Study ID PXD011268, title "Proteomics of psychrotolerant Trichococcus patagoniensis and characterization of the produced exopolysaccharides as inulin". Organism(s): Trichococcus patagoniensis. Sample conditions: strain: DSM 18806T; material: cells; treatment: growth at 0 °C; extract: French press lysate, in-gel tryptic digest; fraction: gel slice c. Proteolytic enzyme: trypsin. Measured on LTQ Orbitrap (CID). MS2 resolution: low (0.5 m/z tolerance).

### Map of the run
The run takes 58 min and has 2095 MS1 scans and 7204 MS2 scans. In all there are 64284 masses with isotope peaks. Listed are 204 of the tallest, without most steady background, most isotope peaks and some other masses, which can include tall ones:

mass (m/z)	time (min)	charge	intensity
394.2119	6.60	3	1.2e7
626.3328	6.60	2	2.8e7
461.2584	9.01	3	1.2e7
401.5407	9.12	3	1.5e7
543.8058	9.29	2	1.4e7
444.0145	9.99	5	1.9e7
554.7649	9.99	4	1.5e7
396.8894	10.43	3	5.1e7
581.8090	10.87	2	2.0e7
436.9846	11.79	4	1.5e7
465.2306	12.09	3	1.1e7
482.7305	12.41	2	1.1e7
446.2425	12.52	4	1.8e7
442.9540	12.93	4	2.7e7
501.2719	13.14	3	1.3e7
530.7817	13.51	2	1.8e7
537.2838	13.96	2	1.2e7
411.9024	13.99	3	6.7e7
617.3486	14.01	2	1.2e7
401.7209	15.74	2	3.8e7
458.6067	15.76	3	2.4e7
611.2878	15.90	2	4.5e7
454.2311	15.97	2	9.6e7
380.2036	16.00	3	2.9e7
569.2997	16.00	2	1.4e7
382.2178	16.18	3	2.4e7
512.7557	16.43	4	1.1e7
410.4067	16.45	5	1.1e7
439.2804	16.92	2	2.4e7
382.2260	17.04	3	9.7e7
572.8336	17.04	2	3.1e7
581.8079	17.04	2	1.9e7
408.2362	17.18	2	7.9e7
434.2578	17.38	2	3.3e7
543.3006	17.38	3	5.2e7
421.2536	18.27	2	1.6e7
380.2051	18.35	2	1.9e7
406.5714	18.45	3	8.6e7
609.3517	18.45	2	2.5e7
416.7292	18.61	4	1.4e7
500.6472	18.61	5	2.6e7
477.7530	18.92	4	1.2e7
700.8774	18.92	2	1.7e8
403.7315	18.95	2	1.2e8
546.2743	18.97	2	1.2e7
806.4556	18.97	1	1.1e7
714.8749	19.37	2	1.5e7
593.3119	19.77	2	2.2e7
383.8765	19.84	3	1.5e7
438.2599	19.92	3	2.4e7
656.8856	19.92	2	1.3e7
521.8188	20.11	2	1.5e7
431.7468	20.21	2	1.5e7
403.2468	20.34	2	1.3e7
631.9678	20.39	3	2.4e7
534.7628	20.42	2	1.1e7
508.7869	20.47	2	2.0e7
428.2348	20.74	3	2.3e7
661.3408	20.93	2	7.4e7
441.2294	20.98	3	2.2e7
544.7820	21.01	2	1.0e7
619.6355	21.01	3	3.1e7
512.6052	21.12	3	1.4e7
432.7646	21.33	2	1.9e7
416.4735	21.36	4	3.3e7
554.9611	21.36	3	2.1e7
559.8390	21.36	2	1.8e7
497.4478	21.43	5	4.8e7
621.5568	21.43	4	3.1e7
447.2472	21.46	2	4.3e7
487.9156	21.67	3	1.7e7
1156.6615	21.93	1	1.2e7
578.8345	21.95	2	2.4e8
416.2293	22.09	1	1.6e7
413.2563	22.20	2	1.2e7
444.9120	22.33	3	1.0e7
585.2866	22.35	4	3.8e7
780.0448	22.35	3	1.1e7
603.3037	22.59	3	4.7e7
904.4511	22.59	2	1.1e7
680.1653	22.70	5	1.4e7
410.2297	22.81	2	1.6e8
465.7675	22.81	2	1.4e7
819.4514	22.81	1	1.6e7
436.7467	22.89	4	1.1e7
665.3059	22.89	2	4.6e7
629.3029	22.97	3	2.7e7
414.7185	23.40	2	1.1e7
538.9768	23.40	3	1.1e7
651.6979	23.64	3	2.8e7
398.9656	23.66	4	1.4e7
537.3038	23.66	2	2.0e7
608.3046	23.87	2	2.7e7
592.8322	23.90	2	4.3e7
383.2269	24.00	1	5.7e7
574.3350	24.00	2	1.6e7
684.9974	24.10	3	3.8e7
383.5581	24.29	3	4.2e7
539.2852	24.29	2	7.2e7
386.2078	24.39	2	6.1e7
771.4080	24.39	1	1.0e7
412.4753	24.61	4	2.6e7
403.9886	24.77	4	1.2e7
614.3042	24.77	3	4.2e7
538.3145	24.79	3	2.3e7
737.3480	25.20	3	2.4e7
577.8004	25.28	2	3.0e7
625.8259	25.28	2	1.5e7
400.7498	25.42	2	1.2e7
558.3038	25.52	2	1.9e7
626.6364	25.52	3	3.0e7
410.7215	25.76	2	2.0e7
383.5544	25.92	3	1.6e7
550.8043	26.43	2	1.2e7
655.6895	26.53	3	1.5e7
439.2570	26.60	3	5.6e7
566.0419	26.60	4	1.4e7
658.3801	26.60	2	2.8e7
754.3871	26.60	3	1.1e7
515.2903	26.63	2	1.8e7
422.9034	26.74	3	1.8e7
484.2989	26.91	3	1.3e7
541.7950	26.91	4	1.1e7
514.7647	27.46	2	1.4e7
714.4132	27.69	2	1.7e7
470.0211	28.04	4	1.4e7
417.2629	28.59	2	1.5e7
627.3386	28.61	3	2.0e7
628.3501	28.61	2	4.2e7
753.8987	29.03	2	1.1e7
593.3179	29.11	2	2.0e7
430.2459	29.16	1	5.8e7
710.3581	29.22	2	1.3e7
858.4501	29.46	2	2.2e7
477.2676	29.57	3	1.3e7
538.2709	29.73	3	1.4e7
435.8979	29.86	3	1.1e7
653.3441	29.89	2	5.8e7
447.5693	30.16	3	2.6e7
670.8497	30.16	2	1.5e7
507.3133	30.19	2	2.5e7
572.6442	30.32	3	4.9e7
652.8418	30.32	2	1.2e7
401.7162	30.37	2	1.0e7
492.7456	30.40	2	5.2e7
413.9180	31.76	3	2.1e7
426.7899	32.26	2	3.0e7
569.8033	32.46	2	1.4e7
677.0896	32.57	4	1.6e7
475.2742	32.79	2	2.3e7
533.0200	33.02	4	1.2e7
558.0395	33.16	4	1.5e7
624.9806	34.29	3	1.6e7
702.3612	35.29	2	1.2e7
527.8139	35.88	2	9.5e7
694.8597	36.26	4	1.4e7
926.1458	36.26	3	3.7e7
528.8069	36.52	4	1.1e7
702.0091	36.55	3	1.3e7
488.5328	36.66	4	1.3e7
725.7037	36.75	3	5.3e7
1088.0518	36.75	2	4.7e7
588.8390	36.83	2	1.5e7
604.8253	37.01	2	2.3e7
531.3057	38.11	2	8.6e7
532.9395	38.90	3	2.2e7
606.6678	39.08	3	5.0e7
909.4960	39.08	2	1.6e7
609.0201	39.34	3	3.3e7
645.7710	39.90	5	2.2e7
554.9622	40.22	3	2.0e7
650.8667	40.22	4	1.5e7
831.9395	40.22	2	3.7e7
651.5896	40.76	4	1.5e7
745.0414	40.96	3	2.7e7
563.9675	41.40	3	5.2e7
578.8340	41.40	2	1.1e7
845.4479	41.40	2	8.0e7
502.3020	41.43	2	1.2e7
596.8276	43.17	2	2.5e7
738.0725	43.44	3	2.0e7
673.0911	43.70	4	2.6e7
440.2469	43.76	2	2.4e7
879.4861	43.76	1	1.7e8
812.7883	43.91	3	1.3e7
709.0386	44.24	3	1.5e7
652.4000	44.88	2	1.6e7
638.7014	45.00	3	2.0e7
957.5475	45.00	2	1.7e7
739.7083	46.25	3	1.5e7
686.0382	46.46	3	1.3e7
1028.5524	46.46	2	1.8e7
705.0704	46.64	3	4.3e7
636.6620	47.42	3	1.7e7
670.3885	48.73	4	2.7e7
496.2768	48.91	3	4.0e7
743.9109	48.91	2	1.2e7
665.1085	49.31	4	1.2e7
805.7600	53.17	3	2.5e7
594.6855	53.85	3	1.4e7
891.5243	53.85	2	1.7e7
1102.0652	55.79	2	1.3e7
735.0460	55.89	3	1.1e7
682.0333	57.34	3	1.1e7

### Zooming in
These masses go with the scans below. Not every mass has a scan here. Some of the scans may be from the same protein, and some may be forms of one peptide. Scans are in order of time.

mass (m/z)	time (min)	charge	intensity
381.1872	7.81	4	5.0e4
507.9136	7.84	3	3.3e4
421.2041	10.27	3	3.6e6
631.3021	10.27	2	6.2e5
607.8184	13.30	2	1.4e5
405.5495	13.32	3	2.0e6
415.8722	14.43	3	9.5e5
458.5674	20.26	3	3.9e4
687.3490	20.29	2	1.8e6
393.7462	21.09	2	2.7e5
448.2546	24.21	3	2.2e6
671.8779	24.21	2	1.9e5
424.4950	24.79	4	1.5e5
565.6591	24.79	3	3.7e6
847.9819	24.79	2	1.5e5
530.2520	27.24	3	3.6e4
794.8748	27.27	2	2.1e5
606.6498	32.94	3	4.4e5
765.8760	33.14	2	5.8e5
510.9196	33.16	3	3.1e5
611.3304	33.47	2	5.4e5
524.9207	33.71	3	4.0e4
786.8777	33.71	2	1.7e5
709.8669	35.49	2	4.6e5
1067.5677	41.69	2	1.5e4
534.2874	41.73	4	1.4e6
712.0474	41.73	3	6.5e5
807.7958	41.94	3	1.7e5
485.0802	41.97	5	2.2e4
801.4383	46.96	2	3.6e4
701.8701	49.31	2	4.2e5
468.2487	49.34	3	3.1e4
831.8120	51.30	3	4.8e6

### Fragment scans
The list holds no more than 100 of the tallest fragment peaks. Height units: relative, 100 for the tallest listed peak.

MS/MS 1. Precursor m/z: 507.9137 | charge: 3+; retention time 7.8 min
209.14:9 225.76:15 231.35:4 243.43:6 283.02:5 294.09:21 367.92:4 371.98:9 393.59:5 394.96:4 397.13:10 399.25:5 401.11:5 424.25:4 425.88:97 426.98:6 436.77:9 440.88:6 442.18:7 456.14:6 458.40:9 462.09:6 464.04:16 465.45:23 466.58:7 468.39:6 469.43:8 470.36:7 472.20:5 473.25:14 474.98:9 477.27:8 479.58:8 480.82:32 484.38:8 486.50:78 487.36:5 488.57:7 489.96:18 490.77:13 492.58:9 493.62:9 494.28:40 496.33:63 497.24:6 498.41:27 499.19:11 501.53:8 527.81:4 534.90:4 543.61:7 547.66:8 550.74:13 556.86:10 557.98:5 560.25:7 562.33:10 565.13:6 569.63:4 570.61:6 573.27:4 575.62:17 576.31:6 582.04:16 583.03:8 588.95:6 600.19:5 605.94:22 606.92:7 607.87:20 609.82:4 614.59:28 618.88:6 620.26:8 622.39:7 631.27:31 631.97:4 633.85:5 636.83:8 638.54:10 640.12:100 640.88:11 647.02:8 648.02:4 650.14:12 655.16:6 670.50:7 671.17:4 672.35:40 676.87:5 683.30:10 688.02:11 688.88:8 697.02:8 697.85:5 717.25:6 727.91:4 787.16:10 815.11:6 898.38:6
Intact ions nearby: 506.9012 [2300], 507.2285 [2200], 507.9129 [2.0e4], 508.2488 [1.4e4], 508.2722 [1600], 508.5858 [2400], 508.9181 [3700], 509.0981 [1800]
Fragment ions: 294.09 -> y2 +M(ox)K, 494.28 -> y4 +AE, 425.88 -> y7^2 +DKI, 640.12 -> y11^2, 486.50 -> b4, 672.35 -> b6 +AD, 458.40 -> b8^2 +DK, 550.74 -> b10^2 +IA, 477.27 -> y4-17, 605.94 -> b11-18^2, 487.36 -> b4+i
Sequence: NKENADDKIAEM(ox)K (firm)
From: Serine--tRNA ligase (serS, A0A2T5IIC9)

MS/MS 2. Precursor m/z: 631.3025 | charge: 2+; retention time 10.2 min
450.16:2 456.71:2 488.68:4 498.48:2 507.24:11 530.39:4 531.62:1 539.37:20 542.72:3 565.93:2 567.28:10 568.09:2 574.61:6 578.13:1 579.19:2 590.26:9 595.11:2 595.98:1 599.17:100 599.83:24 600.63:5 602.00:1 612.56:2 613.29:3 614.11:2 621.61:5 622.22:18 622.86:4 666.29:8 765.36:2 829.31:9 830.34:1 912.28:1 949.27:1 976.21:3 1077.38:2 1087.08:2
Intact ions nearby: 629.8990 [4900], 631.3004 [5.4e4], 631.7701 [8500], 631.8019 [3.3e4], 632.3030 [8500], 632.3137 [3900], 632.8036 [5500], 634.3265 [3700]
Fragment ions: 450.16 -> y3 +M(ox)KR, 579.19 -> y4 +E, 666.29 -> y5 +S, 829.31 -> y6 +Y, 976.21 -> y7 +M(ox), 488.68 -> y7^2, 1077.38 -> y8 +T, 539.37 -> y8^2, 574.61 -> y9^2 +A, 622.22 -> precursor-18^2, 830.34 -> y6+i
Sequence: LATM(ox)YSEM(ox)KR (firm)
From: Adenylosuccinate lyase (C8U37_11340, A0A2T5IIG7)

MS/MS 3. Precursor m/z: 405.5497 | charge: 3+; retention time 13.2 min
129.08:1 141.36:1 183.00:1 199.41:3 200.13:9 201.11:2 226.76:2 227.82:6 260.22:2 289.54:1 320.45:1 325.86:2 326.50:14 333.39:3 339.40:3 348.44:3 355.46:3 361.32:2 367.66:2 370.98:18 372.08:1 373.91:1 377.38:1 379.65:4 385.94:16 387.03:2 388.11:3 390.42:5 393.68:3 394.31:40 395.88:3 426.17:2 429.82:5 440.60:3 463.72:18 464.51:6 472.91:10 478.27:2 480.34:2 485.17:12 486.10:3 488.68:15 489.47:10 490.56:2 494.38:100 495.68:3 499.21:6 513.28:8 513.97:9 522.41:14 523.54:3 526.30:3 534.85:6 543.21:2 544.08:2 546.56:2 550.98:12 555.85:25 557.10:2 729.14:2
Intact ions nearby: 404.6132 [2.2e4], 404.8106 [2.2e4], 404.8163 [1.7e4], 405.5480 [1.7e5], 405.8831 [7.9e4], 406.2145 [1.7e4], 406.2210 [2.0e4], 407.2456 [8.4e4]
Fragment ions: 429.82 -> y7^2, 494.38 -> y8^2 +E, 550.98 -> y9^2 +I, 513.28 -> b4, 463.72 -> b7^2 +FEH, 499.21 -> b8^2 +A, 534.85 -> b9^2 +A, 200.13 -> a2 or y2-18, 485.17 -> y8-18^2 or a4
Sequence: NIERFEHAAK (firm)
From: Adenylosuccinate lyase (C8U37_11340, A0A2T5IIG7)

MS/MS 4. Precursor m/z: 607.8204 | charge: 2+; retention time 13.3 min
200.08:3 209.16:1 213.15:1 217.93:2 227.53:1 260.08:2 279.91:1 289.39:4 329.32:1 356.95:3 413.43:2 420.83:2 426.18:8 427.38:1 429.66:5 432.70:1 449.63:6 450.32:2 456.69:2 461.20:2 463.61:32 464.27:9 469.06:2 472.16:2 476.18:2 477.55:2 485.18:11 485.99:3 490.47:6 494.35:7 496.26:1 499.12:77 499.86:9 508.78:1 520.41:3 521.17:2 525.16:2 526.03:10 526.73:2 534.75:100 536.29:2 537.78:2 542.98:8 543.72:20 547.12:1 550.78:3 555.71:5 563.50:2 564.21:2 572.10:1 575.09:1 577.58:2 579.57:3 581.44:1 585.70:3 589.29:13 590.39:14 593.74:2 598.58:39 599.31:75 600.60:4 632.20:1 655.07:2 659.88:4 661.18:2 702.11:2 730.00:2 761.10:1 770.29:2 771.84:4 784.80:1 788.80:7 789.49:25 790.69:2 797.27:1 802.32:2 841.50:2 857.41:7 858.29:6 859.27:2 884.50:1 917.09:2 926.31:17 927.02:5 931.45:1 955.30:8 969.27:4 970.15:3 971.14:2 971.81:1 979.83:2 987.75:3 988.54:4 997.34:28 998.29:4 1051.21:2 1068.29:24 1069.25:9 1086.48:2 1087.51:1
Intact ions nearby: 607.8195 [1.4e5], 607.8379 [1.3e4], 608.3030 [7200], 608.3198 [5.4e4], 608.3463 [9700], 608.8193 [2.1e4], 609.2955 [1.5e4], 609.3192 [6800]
The same neutral mass as scan 3, in a different charge state and at about the same time. Recurring here: scan 3's b7^2, b8^2, b9^2, y7^2, y8^2 and y9^2.
Fragment ions: 217.93 -> y2 +AK, 426.18 -> y4 +HA, 702.11 -> y6 +FE, 429.66 -> y7^2 +R, 494.35 -> y8^2 +E, 550.78 -> y9^2 +I, 356.95 -> b3 +NIE, 789.49 -> b6 +RFE, 926.31 -> b7 +H, 463.61 -> b7^2, 997.34 -> b8 +A, 499.12 -> b8^2, 1068.29 -> b9 +A, 534.75 -> b9^2, 485.18 -> a4, 598.58 -> precursor-18^2, 790.69 -> b6+i, 998.29 -> b8+i, 1069.25 -> b9+i
Sequence: NIERFEHAAK (firm)
From: Adenylosuccinate lyase (C8U37_11340, A0A2T5IIG7)

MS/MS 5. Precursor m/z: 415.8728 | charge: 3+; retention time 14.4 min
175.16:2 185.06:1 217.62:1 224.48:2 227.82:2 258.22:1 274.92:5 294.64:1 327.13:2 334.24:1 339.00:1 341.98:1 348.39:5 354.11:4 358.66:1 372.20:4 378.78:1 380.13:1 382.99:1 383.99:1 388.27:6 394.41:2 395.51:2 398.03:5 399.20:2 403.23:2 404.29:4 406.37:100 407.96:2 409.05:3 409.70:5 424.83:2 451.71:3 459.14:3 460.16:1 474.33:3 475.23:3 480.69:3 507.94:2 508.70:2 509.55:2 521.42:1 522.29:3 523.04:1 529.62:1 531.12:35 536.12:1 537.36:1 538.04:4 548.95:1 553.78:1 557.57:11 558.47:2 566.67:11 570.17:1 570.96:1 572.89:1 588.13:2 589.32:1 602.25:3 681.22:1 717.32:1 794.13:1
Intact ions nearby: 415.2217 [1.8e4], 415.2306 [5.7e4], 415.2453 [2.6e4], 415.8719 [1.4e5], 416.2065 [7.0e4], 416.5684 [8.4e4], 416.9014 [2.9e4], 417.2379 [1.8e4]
Against scan 2, this peptide measures about 15.99 Da lighter. Shifted by that mass, divided by the ion's charge: scan 2's y7^2 to 480.69, y8^2 to 531.12, y9^2 to 566.67.
Fragment ions: 480.69 -> y7^2, 531.12 -> y8^2 +T, 566.67 -> y9^2 +A, 406.37 -> b7^2, 557.57 -> y9-18^2
Sequence: LATM(ox)YSEMKR (fair) or LATMYSEM(ox)KR (speculative)
From: Adenylosuccinate lyase (C8U37_11340, A0A2T5IIG7)

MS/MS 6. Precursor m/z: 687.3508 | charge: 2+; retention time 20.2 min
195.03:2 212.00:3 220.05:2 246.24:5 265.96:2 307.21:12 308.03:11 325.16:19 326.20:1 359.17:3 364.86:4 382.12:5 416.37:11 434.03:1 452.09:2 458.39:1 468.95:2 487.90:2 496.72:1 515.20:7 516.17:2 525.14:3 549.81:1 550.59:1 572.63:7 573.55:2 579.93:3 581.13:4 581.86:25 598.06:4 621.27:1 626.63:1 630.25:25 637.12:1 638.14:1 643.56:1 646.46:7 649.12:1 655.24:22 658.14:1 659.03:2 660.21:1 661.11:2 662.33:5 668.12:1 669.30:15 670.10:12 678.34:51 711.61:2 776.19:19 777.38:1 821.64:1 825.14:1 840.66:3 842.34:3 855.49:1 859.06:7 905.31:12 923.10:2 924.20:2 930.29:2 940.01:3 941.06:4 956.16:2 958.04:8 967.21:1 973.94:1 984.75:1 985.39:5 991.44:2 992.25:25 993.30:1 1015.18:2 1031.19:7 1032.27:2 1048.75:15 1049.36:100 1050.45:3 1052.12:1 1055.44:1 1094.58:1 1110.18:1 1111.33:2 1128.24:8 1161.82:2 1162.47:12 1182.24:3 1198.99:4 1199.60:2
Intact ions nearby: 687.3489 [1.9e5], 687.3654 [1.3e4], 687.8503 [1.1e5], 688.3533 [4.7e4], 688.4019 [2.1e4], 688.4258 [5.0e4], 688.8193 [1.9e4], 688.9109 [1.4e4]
Fragment ions: 359.17 -> y3 +LAR, 416.37 -> y4 +G, 515.20 -> y5 +V, 662.33 -> y6 +M(ox), 776.19 -> y7 +N, 905.31 -> y8 +E, 992.25 -> y9 +S, 1049.36 -> y10 +G, 525.14 -> y10^2, 1162.47 -> y11 +I, 581.86 -> y11^2, 630.25 -> y12^2 +P, 212.00 -> b2 +NP, 325.16 -> b3 +I, 382.12 -> b4 +G, 468.95 -> b5 +S, 598.06 -> b6 +E, 859.06 -> b8 +NM(ox), 1015.18 -> b10 +VG, 1128.24 -> b11 +L, 1199.60 -> b12 +A, 307.21 -> b3-18, 581.13 -> b6-17, 842.34 -> b8-17, 1111.33 -> b11-17, 678.34 -> precursor-18^2, 516.17 -> y5+i, 777.38 -> y7+i, 993.30 -> y9+i, 1050.45 -> y10+i
Sequence: NPIGSENM(ox)VGLAR (firm)
From: Adenylosuccinate lyase (C8U37_11340, A0A2T5IIG7)

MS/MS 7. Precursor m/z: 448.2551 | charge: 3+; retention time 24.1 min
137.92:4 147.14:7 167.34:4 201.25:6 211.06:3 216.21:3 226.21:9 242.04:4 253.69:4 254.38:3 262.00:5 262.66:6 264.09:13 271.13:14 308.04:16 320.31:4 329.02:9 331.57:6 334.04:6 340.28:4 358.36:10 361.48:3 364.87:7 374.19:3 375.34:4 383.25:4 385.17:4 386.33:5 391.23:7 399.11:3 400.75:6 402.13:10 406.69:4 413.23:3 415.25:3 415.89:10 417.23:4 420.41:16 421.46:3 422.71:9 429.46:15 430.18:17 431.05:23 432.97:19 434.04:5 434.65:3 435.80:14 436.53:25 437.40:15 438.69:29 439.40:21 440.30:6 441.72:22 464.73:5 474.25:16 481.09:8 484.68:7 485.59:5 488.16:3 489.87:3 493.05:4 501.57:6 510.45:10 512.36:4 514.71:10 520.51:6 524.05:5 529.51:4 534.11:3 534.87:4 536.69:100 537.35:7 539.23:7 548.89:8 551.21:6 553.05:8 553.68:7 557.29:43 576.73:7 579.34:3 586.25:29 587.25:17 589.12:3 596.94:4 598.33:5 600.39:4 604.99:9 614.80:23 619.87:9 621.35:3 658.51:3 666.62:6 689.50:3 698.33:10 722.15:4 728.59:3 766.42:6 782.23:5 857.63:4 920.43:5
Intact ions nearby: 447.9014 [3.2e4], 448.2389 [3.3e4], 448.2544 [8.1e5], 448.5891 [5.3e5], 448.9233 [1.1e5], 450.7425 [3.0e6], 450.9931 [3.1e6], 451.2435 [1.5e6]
Fragment ions: 857.63 -> y7, 429.46 -> y7^2, 536.69 -> y9^2 +SQ, 586.25 -> y10^2 +V, 614.80 -> y11^2 +G, 271.13 -> b3 +NGV, 420.41 -> y7-18^2, 358.36 -> b4 or y9^3
Sequence: NGVSQEIAQLKR (firm)
From: Serine--tRNA ligase (serS, A0A2T5IIC9)

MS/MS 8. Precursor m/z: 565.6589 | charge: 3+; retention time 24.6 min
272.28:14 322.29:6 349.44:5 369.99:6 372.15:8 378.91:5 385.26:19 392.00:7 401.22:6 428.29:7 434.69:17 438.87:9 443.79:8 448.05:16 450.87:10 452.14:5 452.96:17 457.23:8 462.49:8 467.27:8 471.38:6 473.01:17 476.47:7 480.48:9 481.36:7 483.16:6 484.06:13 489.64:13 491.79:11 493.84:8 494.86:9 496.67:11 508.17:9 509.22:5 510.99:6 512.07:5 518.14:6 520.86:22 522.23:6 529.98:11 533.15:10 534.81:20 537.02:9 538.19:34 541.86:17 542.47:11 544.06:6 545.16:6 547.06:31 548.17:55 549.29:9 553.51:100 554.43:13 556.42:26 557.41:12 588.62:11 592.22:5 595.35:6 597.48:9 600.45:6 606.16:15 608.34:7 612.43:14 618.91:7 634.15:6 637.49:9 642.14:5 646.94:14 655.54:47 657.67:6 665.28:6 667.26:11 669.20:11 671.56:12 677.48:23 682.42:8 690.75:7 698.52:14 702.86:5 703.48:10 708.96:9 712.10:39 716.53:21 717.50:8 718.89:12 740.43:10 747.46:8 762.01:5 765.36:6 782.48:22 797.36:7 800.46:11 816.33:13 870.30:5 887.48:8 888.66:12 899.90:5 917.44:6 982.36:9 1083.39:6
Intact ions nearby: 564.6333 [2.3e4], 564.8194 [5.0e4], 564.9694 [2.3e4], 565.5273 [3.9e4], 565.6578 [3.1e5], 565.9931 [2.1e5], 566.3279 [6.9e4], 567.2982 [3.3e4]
Fragment ions: 385.26 -> y3 +LPR, 612.43 -> y5 +QV, 800.46 -> y7 +ST, 428.29 -> b4, 782.48 -> b7 +PQE, 491.79 -> b9^2 +IS, 542.47 -> b10^2 +T, 655.54 -> b12^2 +QV, 272.28 -> y2 or b3, 712.10 -> y12^2 or b13^2
Sequence: LGTRPQEISTQVLPR (firm)
From: Adenylosuccinate lyase (C8U37_11340, A0A2T5IIG7)

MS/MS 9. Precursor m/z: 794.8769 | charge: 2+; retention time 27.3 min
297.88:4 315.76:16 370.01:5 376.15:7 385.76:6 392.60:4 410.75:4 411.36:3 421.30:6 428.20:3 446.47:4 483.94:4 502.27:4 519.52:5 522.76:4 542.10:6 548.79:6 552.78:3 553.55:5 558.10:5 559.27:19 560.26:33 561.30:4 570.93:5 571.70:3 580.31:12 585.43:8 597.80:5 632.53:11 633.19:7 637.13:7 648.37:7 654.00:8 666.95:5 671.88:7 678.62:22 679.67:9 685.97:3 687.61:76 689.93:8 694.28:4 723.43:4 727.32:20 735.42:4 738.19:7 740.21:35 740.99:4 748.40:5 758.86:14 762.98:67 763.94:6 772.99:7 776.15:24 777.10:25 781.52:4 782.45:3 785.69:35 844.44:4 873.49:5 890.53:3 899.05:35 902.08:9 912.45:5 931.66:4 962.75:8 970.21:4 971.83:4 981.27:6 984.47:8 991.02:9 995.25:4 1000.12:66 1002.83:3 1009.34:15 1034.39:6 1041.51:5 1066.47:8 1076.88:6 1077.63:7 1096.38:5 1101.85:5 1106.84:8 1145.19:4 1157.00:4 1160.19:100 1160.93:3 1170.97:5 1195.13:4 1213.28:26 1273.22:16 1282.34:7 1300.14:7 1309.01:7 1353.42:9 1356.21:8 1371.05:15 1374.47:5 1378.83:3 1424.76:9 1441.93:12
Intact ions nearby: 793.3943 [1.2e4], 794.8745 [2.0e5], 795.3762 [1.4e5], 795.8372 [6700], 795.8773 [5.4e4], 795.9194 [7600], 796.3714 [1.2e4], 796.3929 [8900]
Fragment ions: 376.15 -> y4, 727.32 -> y7 +M(ox)GF, 899.05 -> y9 +GD, 1000.12 -> y10 +T, 1160.19 -> y11 +C(cam), 1273.22 -> y12 +L, 1374.47 -> y13 +T, 687.61 -> y13^2, 315.76 -> b3 +TIT, 1009.34 -> b9, 1213.28 -> b11 +GF, 678.62 -> y13-18^2, 297.88 -> b3-18, 991.02 -> b9-18, 1282.34 -> b12-18, 1353.42 -> b13-18, 580.31 -> y6 or y11^2, 785.69 -> precursor-18^2
Sequence: TITLC(cam)TGDM(ox)GFSAAK (firm)
From: Serine--tRNA ligase (serS, A0A2T5IIC9)

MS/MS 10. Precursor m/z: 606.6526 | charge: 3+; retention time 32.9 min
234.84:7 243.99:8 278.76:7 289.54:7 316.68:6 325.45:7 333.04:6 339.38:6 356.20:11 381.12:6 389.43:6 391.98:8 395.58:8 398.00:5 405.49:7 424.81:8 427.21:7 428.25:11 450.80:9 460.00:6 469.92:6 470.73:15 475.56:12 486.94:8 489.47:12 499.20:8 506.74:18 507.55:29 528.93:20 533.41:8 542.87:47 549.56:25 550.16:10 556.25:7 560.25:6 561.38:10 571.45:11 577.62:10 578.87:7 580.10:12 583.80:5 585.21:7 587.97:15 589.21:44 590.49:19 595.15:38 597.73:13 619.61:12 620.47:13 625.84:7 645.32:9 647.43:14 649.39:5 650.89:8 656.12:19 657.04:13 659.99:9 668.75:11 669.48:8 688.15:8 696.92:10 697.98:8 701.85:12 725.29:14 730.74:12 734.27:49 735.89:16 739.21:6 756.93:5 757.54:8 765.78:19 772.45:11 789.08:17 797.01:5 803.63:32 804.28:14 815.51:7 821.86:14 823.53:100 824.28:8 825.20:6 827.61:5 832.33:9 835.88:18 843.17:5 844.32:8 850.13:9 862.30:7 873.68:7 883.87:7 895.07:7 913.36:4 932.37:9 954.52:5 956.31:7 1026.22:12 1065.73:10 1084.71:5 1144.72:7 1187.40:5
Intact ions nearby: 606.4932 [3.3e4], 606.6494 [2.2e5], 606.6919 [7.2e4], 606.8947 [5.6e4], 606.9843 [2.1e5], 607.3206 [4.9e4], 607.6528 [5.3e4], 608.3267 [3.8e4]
Fragment ions: 734.27 -> y7, 862.30 -> y8 +Q, 645.32 -> y12^2, 701.85 -> y13^2 +I, 765.78 -> y14^2 +Q, 823.53 -> y15^2 +D, 528.93 -> b5, 843.17 -> b8 +KAD, 956.31 -> b9 +I, 542.87 -> b10^2 +Q, 656.12 -> b12^2 +NL, 398.00 -> b4-18
Sequence: TADQIKADIQNLESGSK (firm)
From: LysM domain-containing protein (C8U37_1259, A0A2T5IAV2)

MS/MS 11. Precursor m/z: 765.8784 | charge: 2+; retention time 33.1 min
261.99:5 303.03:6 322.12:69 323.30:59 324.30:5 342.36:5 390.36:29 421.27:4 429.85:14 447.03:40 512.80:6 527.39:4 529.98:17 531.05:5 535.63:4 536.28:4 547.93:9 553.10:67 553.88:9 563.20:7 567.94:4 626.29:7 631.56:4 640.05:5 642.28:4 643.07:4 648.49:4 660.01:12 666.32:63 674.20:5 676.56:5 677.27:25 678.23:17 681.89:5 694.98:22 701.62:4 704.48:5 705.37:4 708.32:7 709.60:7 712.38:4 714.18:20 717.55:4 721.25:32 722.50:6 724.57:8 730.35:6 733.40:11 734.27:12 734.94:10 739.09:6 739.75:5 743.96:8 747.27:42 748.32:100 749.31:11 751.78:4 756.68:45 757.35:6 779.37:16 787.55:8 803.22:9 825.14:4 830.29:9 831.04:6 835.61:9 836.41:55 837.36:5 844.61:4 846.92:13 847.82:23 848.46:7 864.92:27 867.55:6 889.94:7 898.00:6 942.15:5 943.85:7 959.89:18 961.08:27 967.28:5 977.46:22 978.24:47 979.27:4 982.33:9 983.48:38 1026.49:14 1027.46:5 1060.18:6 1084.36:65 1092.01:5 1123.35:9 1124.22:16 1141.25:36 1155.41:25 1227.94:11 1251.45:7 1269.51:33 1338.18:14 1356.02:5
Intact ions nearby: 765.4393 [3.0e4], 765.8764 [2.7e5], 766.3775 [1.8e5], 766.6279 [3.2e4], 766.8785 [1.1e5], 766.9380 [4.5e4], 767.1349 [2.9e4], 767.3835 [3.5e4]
Fragment ions: 303.03 -> y2 +QR, 553.10 -> y4 +YS, 666.32 -> y5 +I, 779.37 -> y6 +L, 836.41 -> y7 +G, 983.48 -> y8 +F, 1084.36 -> y9 +T, 1155.41 -> y10 +A, 1269.51 -> y11 +N, 261.99 -> b2 +NM(ox), 447.03 -> b4 +NA, 547.93 -> b5 +T, 694.98 -> b6 +F, 978.24 -> b9 +GLI, 1141.25 -> b10 +Y, 1251.45 -> y11-18, 429.85 -> b4-17, 529.98 -> b5-18, 734.27 -> b7-18, 1123.35 -> b10-18, 1124.22 -> b10-17, 756.68 -> precursor-18^2, 837.36 -> y7+i, 979.27 -> b9+i
Sequence: NM(ox)NATFGLIYSQR (firm)
From: Adenylosuccinate lyase (C8U37_11340, A0A2T5IIG7)

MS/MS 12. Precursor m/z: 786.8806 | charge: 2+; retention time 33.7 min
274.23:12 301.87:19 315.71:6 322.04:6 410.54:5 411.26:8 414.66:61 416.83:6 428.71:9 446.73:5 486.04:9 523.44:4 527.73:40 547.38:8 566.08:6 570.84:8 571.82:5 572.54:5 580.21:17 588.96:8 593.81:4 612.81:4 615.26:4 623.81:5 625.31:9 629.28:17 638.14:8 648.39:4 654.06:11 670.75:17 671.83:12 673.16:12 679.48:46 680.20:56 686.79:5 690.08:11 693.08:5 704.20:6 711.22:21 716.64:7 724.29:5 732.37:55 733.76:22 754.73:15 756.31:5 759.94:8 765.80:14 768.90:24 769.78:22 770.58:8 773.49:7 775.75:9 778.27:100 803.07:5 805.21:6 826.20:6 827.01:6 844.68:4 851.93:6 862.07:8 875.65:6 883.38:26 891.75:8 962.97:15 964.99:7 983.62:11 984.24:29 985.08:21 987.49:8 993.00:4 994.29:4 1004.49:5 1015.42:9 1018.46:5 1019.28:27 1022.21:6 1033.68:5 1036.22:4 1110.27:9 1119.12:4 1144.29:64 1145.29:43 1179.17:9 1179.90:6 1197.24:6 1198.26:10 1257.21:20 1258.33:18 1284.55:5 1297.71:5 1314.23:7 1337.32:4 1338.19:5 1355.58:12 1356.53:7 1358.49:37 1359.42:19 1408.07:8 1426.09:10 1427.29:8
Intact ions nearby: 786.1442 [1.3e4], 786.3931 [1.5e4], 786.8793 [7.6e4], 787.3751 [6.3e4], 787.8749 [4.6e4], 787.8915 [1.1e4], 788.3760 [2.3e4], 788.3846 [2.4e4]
Relative to scan 9, the neutral mass is about 15.99 Da lighter. Moved by the same mass: that scan's y7 to 711.22, y9 to 883.38, y10 to 984.24, y11 to 1144.29, y12 to 1257.21.
Fragment ions: 580.21 -> y6, 711.22 -> y7 +M, 826.20 -> y8 +D, 883.38 -> y9 +G, 984.24 -> y10 +T, 1144.29 -> y11 +C(cam), 1257.21 -> y12 +L, 629.28 -> y12^2, 1358.49 -> y13 +T, 680.20 -> y13^2, 690.08 -> b6, 1284.55 -> b12, 1355.58 -> b13 +A, 411.26 -> b4-18, 985.08 -> y10+i, 1145.29 -> y11+i, 1258.33 -> y12+i, 1356.53 -> b13+i, 1359.42 -> y13+i
Sequence: TITLC(cam)TGDMGFSAAK (firm)
From: Serine--tRNA ligase (serS, A0A2T5IIC9)

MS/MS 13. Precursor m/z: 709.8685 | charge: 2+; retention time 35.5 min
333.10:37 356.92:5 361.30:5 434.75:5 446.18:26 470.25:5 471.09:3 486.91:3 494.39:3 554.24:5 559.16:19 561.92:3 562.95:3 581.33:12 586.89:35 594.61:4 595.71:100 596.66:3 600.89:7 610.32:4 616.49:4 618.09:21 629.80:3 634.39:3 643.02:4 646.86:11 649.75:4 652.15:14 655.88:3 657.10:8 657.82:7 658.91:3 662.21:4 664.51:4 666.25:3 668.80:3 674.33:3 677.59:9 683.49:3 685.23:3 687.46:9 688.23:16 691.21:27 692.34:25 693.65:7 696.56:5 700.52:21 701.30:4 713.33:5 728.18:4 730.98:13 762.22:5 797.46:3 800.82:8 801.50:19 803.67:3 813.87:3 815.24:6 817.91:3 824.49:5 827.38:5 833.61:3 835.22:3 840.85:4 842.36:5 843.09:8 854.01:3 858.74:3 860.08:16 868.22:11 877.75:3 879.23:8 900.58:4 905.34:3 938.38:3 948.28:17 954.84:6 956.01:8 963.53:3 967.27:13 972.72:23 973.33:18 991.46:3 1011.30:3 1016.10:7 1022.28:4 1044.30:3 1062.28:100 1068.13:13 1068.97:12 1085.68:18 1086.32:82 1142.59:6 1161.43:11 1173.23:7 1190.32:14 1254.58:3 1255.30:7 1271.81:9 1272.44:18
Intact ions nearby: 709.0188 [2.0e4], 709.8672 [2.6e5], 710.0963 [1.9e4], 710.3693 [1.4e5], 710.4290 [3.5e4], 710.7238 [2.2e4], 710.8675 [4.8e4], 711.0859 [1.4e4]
Fragment ions: 333.10 -> y3 +GEK, 446.18 -> y4 +I, 559.16 -> y5 +I, 688.23 -> y6 +E, 801.50 -> y7 +L, 948.28 -> y8 +M(ox), 1062.28 -> y9 +N, 1190.32 -> y10 +Q, 595.71 -> y10^2, 652.15 -> y11^2 +L, 356.92 -> b3 +DLQ, 618.09 -> b5 +NM(ox), 730.98 -> b6 +L, 860.08 -> b7 +E, 973.33 -> b8 +I, 1086.32 -> b9 +I, 1272.44 -> b11 +GE, 1044.30 -> y9-18, 586.89 -> y10-18^2, 843.09 -> b7-17, 1254.58 -> b11-18, 700.52 -> precursor-18^2
Sequence: DLQNM(ox)LEIIGEK (firm)
From: Adenylosuccinate lyase (C8U37_11340, A0A2T5IIG7)

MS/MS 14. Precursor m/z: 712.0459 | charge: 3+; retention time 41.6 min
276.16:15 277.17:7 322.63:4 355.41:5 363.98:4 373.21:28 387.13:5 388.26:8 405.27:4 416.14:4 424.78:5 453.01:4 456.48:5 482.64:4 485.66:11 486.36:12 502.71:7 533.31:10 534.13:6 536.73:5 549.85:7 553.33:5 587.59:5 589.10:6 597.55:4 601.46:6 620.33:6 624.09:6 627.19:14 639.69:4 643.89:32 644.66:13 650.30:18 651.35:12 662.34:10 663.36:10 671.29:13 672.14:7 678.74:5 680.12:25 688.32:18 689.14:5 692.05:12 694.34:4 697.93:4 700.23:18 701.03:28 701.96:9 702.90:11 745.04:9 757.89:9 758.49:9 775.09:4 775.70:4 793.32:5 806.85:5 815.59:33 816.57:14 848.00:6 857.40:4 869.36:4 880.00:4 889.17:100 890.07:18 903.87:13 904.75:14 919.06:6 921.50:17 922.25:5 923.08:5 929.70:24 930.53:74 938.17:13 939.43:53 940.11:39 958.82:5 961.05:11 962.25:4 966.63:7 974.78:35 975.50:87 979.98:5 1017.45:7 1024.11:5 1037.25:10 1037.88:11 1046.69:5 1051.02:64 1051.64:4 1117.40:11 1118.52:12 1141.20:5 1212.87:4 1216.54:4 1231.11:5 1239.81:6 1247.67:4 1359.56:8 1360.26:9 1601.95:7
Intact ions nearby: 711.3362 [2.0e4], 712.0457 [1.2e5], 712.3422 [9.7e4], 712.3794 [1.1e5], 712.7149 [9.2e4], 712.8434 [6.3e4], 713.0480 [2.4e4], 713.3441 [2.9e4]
Fragment ions: 276.16 -> y2 +TR, 405.27 -> y3 +E, 533.31 -> y4 +K, 662.34 -> y5 +E, 1017.45 -> y8 +LEI, 643.89 -> y10^2 +RI, 757.89 -> y12^2 +ID, 815.59 -> y13^2 +D, 889.17 -> y14^2 +F, 939.43 -> y15^2 +T, 975.50 -> y16^2 +A, 620.33 -> b6, 502.71 -> b9^2 +IDR, 1117.40 -> b10 +I, 1359.56 -> b12 +LE, 1601.95 -> b14 +IE, 387.13 -> y3-18, 671.29 -> b12-18^2
Sequence: ANATFDIDRILEIEKETR (firm)
From: Adenylosuccinate lyase (C8U37_11340, A0A2T5IIG7)

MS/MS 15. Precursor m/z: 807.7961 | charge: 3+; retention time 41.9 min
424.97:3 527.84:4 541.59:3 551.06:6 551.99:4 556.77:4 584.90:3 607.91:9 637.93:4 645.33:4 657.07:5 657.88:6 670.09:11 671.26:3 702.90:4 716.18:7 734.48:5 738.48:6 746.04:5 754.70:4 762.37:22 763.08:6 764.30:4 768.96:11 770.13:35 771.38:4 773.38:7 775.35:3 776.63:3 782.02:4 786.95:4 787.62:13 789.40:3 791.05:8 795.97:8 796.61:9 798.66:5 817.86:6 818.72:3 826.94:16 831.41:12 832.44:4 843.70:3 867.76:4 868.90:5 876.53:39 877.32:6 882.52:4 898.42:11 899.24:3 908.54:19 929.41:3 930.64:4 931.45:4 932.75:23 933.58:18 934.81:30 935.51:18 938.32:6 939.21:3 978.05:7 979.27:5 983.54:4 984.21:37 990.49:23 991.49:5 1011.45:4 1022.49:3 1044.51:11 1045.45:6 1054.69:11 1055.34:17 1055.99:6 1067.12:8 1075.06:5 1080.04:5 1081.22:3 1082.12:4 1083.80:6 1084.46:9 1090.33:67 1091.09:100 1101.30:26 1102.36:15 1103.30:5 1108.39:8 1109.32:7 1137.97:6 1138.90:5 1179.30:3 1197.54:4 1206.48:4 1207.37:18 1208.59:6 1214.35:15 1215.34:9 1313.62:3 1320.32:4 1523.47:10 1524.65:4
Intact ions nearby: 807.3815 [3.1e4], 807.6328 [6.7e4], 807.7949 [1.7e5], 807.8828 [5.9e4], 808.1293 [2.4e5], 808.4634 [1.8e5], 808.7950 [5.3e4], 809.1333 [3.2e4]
Fragment ions: 716.18 -> y7, 831.41 -> y8 +D, 1044.51 -> y10 +NV, 1101.30 -> y11 +G, 551.06 -> y11^2, 1214.35 -> y12 +I, 607.91 -> y12^2, 1313.62 -> y13 +V, 657.07 -> y13^2, 1523.47 -> y15 +PI, 762.37 -> y15^2, 826.94 -> y16^2 +E, 876.53 -> y17^2 +V, 932.75 -> y18^2 +L, 990.49 -> y19^2 +D, 1055.34 -> y20^2 +E, 1091.09 -> y21^2 +A, 770.13 -> y22^3 +K, 670.09 -> b6, 768.96 -> b7 +V, 898.42 -> b8 +E, 1108.39 -> b10 +PI, 1207.37 -> b11 +V, 938.32 -> b18^2, 1067.12 -> b20^2 +KE, 1137.97 -> b22^2 +AA, 671.26 -> b6+i, 832.44 -> y8+i, 899.24 -> b8+i, 1045.45 -> y10+i, 1109.32 -> b10+i, 1215.34 -> y12+i, 1524.65 -> y15+i
Sequence: LKAEDLVEPIVIGNVDAVKEAAK (firm)
From: Phosphate acetyltransferase (C8U37_12332, A0A2T5IBR3)

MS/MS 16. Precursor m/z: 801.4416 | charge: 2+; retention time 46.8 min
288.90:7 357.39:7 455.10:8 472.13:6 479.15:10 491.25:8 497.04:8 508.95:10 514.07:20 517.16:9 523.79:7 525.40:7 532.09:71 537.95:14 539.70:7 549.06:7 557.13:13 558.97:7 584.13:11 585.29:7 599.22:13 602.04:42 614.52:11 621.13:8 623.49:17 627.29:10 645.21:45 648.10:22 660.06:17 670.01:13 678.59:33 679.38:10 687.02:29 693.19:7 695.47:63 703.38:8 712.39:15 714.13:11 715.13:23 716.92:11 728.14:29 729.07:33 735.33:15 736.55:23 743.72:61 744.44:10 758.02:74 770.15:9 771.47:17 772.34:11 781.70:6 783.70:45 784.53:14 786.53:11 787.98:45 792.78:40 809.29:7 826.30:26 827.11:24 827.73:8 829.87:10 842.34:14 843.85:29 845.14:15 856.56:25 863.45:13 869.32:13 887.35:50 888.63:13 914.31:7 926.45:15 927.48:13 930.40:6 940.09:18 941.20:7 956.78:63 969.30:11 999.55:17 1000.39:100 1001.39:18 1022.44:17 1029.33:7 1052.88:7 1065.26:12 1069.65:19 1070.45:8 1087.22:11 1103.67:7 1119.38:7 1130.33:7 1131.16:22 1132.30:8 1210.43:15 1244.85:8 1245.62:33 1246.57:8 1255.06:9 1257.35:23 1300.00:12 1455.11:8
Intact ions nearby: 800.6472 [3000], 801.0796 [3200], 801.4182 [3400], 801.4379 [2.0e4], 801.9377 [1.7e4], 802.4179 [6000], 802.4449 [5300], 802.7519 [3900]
Fragment ions: 532.09 -> y5, 645.21 -> y6 +I, 887.35 -> y8 +EI, 1000.39 -> y9 +L, 1245.62 -> y11 +NM, 743.72 -> y13^2 +LQ, 602.04 -> b5, 715.13 -> b6 +L, 514.07 -> y5-18, 869.32 -> y8-18, 584.13 -> b5-18, 1001.39 -> y9+i, 1246.57 -> y11+i
Sequence: DLQNMLEIIGEKAK (firm)
From: Adenylosuccinate lyase (C8U37_11340, A0A2T5IIG7)

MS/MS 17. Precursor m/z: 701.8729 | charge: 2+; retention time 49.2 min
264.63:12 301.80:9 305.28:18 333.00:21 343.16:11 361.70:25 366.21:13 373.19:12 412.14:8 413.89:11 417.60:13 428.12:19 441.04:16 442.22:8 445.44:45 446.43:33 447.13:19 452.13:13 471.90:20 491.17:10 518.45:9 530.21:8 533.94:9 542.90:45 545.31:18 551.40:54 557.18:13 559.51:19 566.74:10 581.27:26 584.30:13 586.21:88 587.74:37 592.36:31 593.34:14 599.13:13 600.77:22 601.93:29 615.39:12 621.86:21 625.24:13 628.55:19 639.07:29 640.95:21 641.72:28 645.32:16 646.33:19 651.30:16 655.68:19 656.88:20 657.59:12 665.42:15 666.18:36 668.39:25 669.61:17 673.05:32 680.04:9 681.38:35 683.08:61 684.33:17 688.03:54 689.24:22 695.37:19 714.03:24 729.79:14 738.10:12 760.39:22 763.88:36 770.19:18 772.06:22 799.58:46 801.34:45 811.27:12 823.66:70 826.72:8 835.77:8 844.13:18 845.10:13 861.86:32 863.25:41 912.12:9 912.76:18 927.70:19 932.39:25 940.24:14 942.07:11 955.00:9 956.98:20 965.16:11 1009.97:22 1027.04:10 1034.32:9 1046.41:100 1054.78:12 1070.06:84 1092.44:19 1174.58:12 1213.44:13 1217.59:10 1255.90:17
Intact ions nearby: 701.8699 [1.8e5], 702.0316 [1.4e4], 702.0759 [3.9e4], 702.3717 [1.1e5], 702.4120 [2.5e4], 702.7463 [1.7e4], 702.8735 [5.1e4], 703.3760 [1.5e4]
Compared with scan 13, the neutral mass is about 15.99 Da lighter. Shared peaks include that scan's y3, y6 and y7. Shifted by that mass: scan 13's b5 to 601.93, b7 to 844.13, y8 to 932.39, y9 to 1046.41, y10 to 1174.58.
Fragment ions: 333.00 -> y3 +GEK, 688.03 -> y6 +EII, 801.34 -> y7 +L, 932.39 -> y8 +M, 1046.41 -> y9 +N, 1174.58 -> y10 +Q, 587.74 -> y10^2, 601.93 -> b5, 844.13 -> b7 +LE, 940.24 -> b8-17
Sequence: DLQNMLEIIGEK (firm)
From: Adenylosuccinate lyase (C8U37_11340, A0A2T5IIG7)

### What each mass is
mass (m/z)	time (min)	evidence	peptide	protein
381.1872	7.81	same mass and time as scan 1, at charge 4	NKENADDKIAEM(ox)K	serS
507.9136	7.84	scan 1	NKENADDKIAEM(ox)K	serS
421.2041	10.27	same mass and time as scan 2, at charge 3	LATM(ox)YSEM(ox)KR	Adenylosuccinate lyase (A0A2T5IIG7)
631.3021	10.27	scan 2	LATM(ox)YSEM(ox)KR	Adenylosuccinate lyase (A0A2T5IIG7)
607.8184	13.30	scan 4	NIERFEHAAK	Adenylosuccinate lyase (A0A2T5IIG7)
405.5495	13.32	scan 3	NIERFEHAAK	Adenylosuccinate lyase (A0A2T5IIG7)
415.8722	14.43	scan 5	LATM(ox)YSEMKR (site uncertain)	Adenylosuccinate lyase (A0A2T5IIG7)
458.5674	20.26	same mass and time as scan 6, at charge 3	NPIGSENM(ox)VGLAR	Adenylosuccinate lyase (A0A2T5IIG7)
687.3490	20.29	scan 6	NPIGSENM(ox)VGLAR	Adenylosuccinate lyase (A0A2T5IIG7)
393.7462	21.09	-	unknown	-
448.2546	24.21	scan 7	NGVSQEIAQLKR	serS
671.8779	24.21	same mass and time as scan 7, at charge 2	NGVSQEIAQLKR	serS
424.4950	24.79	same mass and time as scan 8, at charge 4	LGTRPQEISTQVLPR	Adenylosuccinate lyase (A0A2T5IIG7)
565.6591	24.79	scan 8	LGTRPQEISTQVLPR	Adenylosuccinate lyase (A0A2T5IIG7)
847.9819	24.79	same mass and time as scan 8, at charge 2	LGTRPQEISTQVLPR	Adenylosuccinate lyase (A0A2T5IIG7)
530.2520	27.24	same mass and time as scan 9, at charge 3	TITLC(cam)TGDM(ox)GFSAAK	serS
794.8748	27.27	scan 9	TITLC(cam)TGDM(ox)GFSAAK	serS
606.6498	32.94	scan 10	TADQIKADIQNLESGSK	LysM domain-containing protein (A0A2T5IAV2)
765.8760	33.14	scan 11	NM(ox)NATFGLIYSQR	Adenylosuccinate lyase (A0A2T5IIG7)
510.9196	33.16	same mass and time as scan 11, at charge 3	NM(ox)NATFGLIYSQR	Adenylosuccinate lyase (A0A2T5IIG7)
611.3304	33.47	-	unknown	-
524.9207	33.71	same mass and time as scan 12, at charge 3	TITLC(cam)TGDMGFSAAK	serS
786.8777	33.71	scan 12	TITLC(cam)TGDMGFSAAK	serS
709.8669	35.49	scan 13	DLQNM(ox)LEIIGEK	Adenylosuccinate lyase (A0A2T5IIG7)
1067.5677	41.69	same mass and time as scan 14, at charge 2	ANATFDIDRILEIEKETR	Adenylosuccinate lyase (A0A2T5IIG7)
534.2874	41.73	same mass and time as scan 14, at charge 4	ANATFDIDRILEIEKETR	Adenylosuccinate lyase (A0A2T5IIG7)
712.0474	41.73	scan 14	ANATFDIDRILEIEKETR	Adenylosuccinate lyase (A0A2T5IIG7)
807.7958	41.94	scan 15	LKAEDLVEPIVIGNVDAVKEAAK	Phosphate acetyltransferase (A0A2T5IBR3)
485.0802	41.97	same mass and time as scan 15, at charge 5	LKAEDLVEPIVIGNVDAVKEAAK	Phosphate acetyltransferase (A0A2T5IBR3)
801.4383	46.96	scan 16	DLQNMLEIIGEKAK	Adenylosuccinate lyase (A0A2T5IIG7)
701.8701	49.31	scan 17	DLQNMLEIIGEK	Adenylosuccinate lyase (A0A2T5IIG7)
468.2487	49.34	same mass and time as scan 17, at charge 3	DLQNMLEIIGEK	Adenylosuccinate lyase (A0A2T5IIG7)
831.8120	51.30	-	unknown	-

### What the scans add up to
- Scans 1, 7, 9 and 12: 3 peptides of Serine--tRNA ligase (serS, A0A2T5IIC9). These scans cover residues 53-77 and 320-334 of its 433 residues.
- Scans 2, 3, 4, 5, 6, 8, 11, 13, 14, 16 and 17: 8 peptides of Adenylosuccinate lyase (C8U37_11340, A0A2T5IIG7). These scans cover residues 50-67, 116-129, 154-173, 202-216, 270-282 and 344-356 of its 432 residues.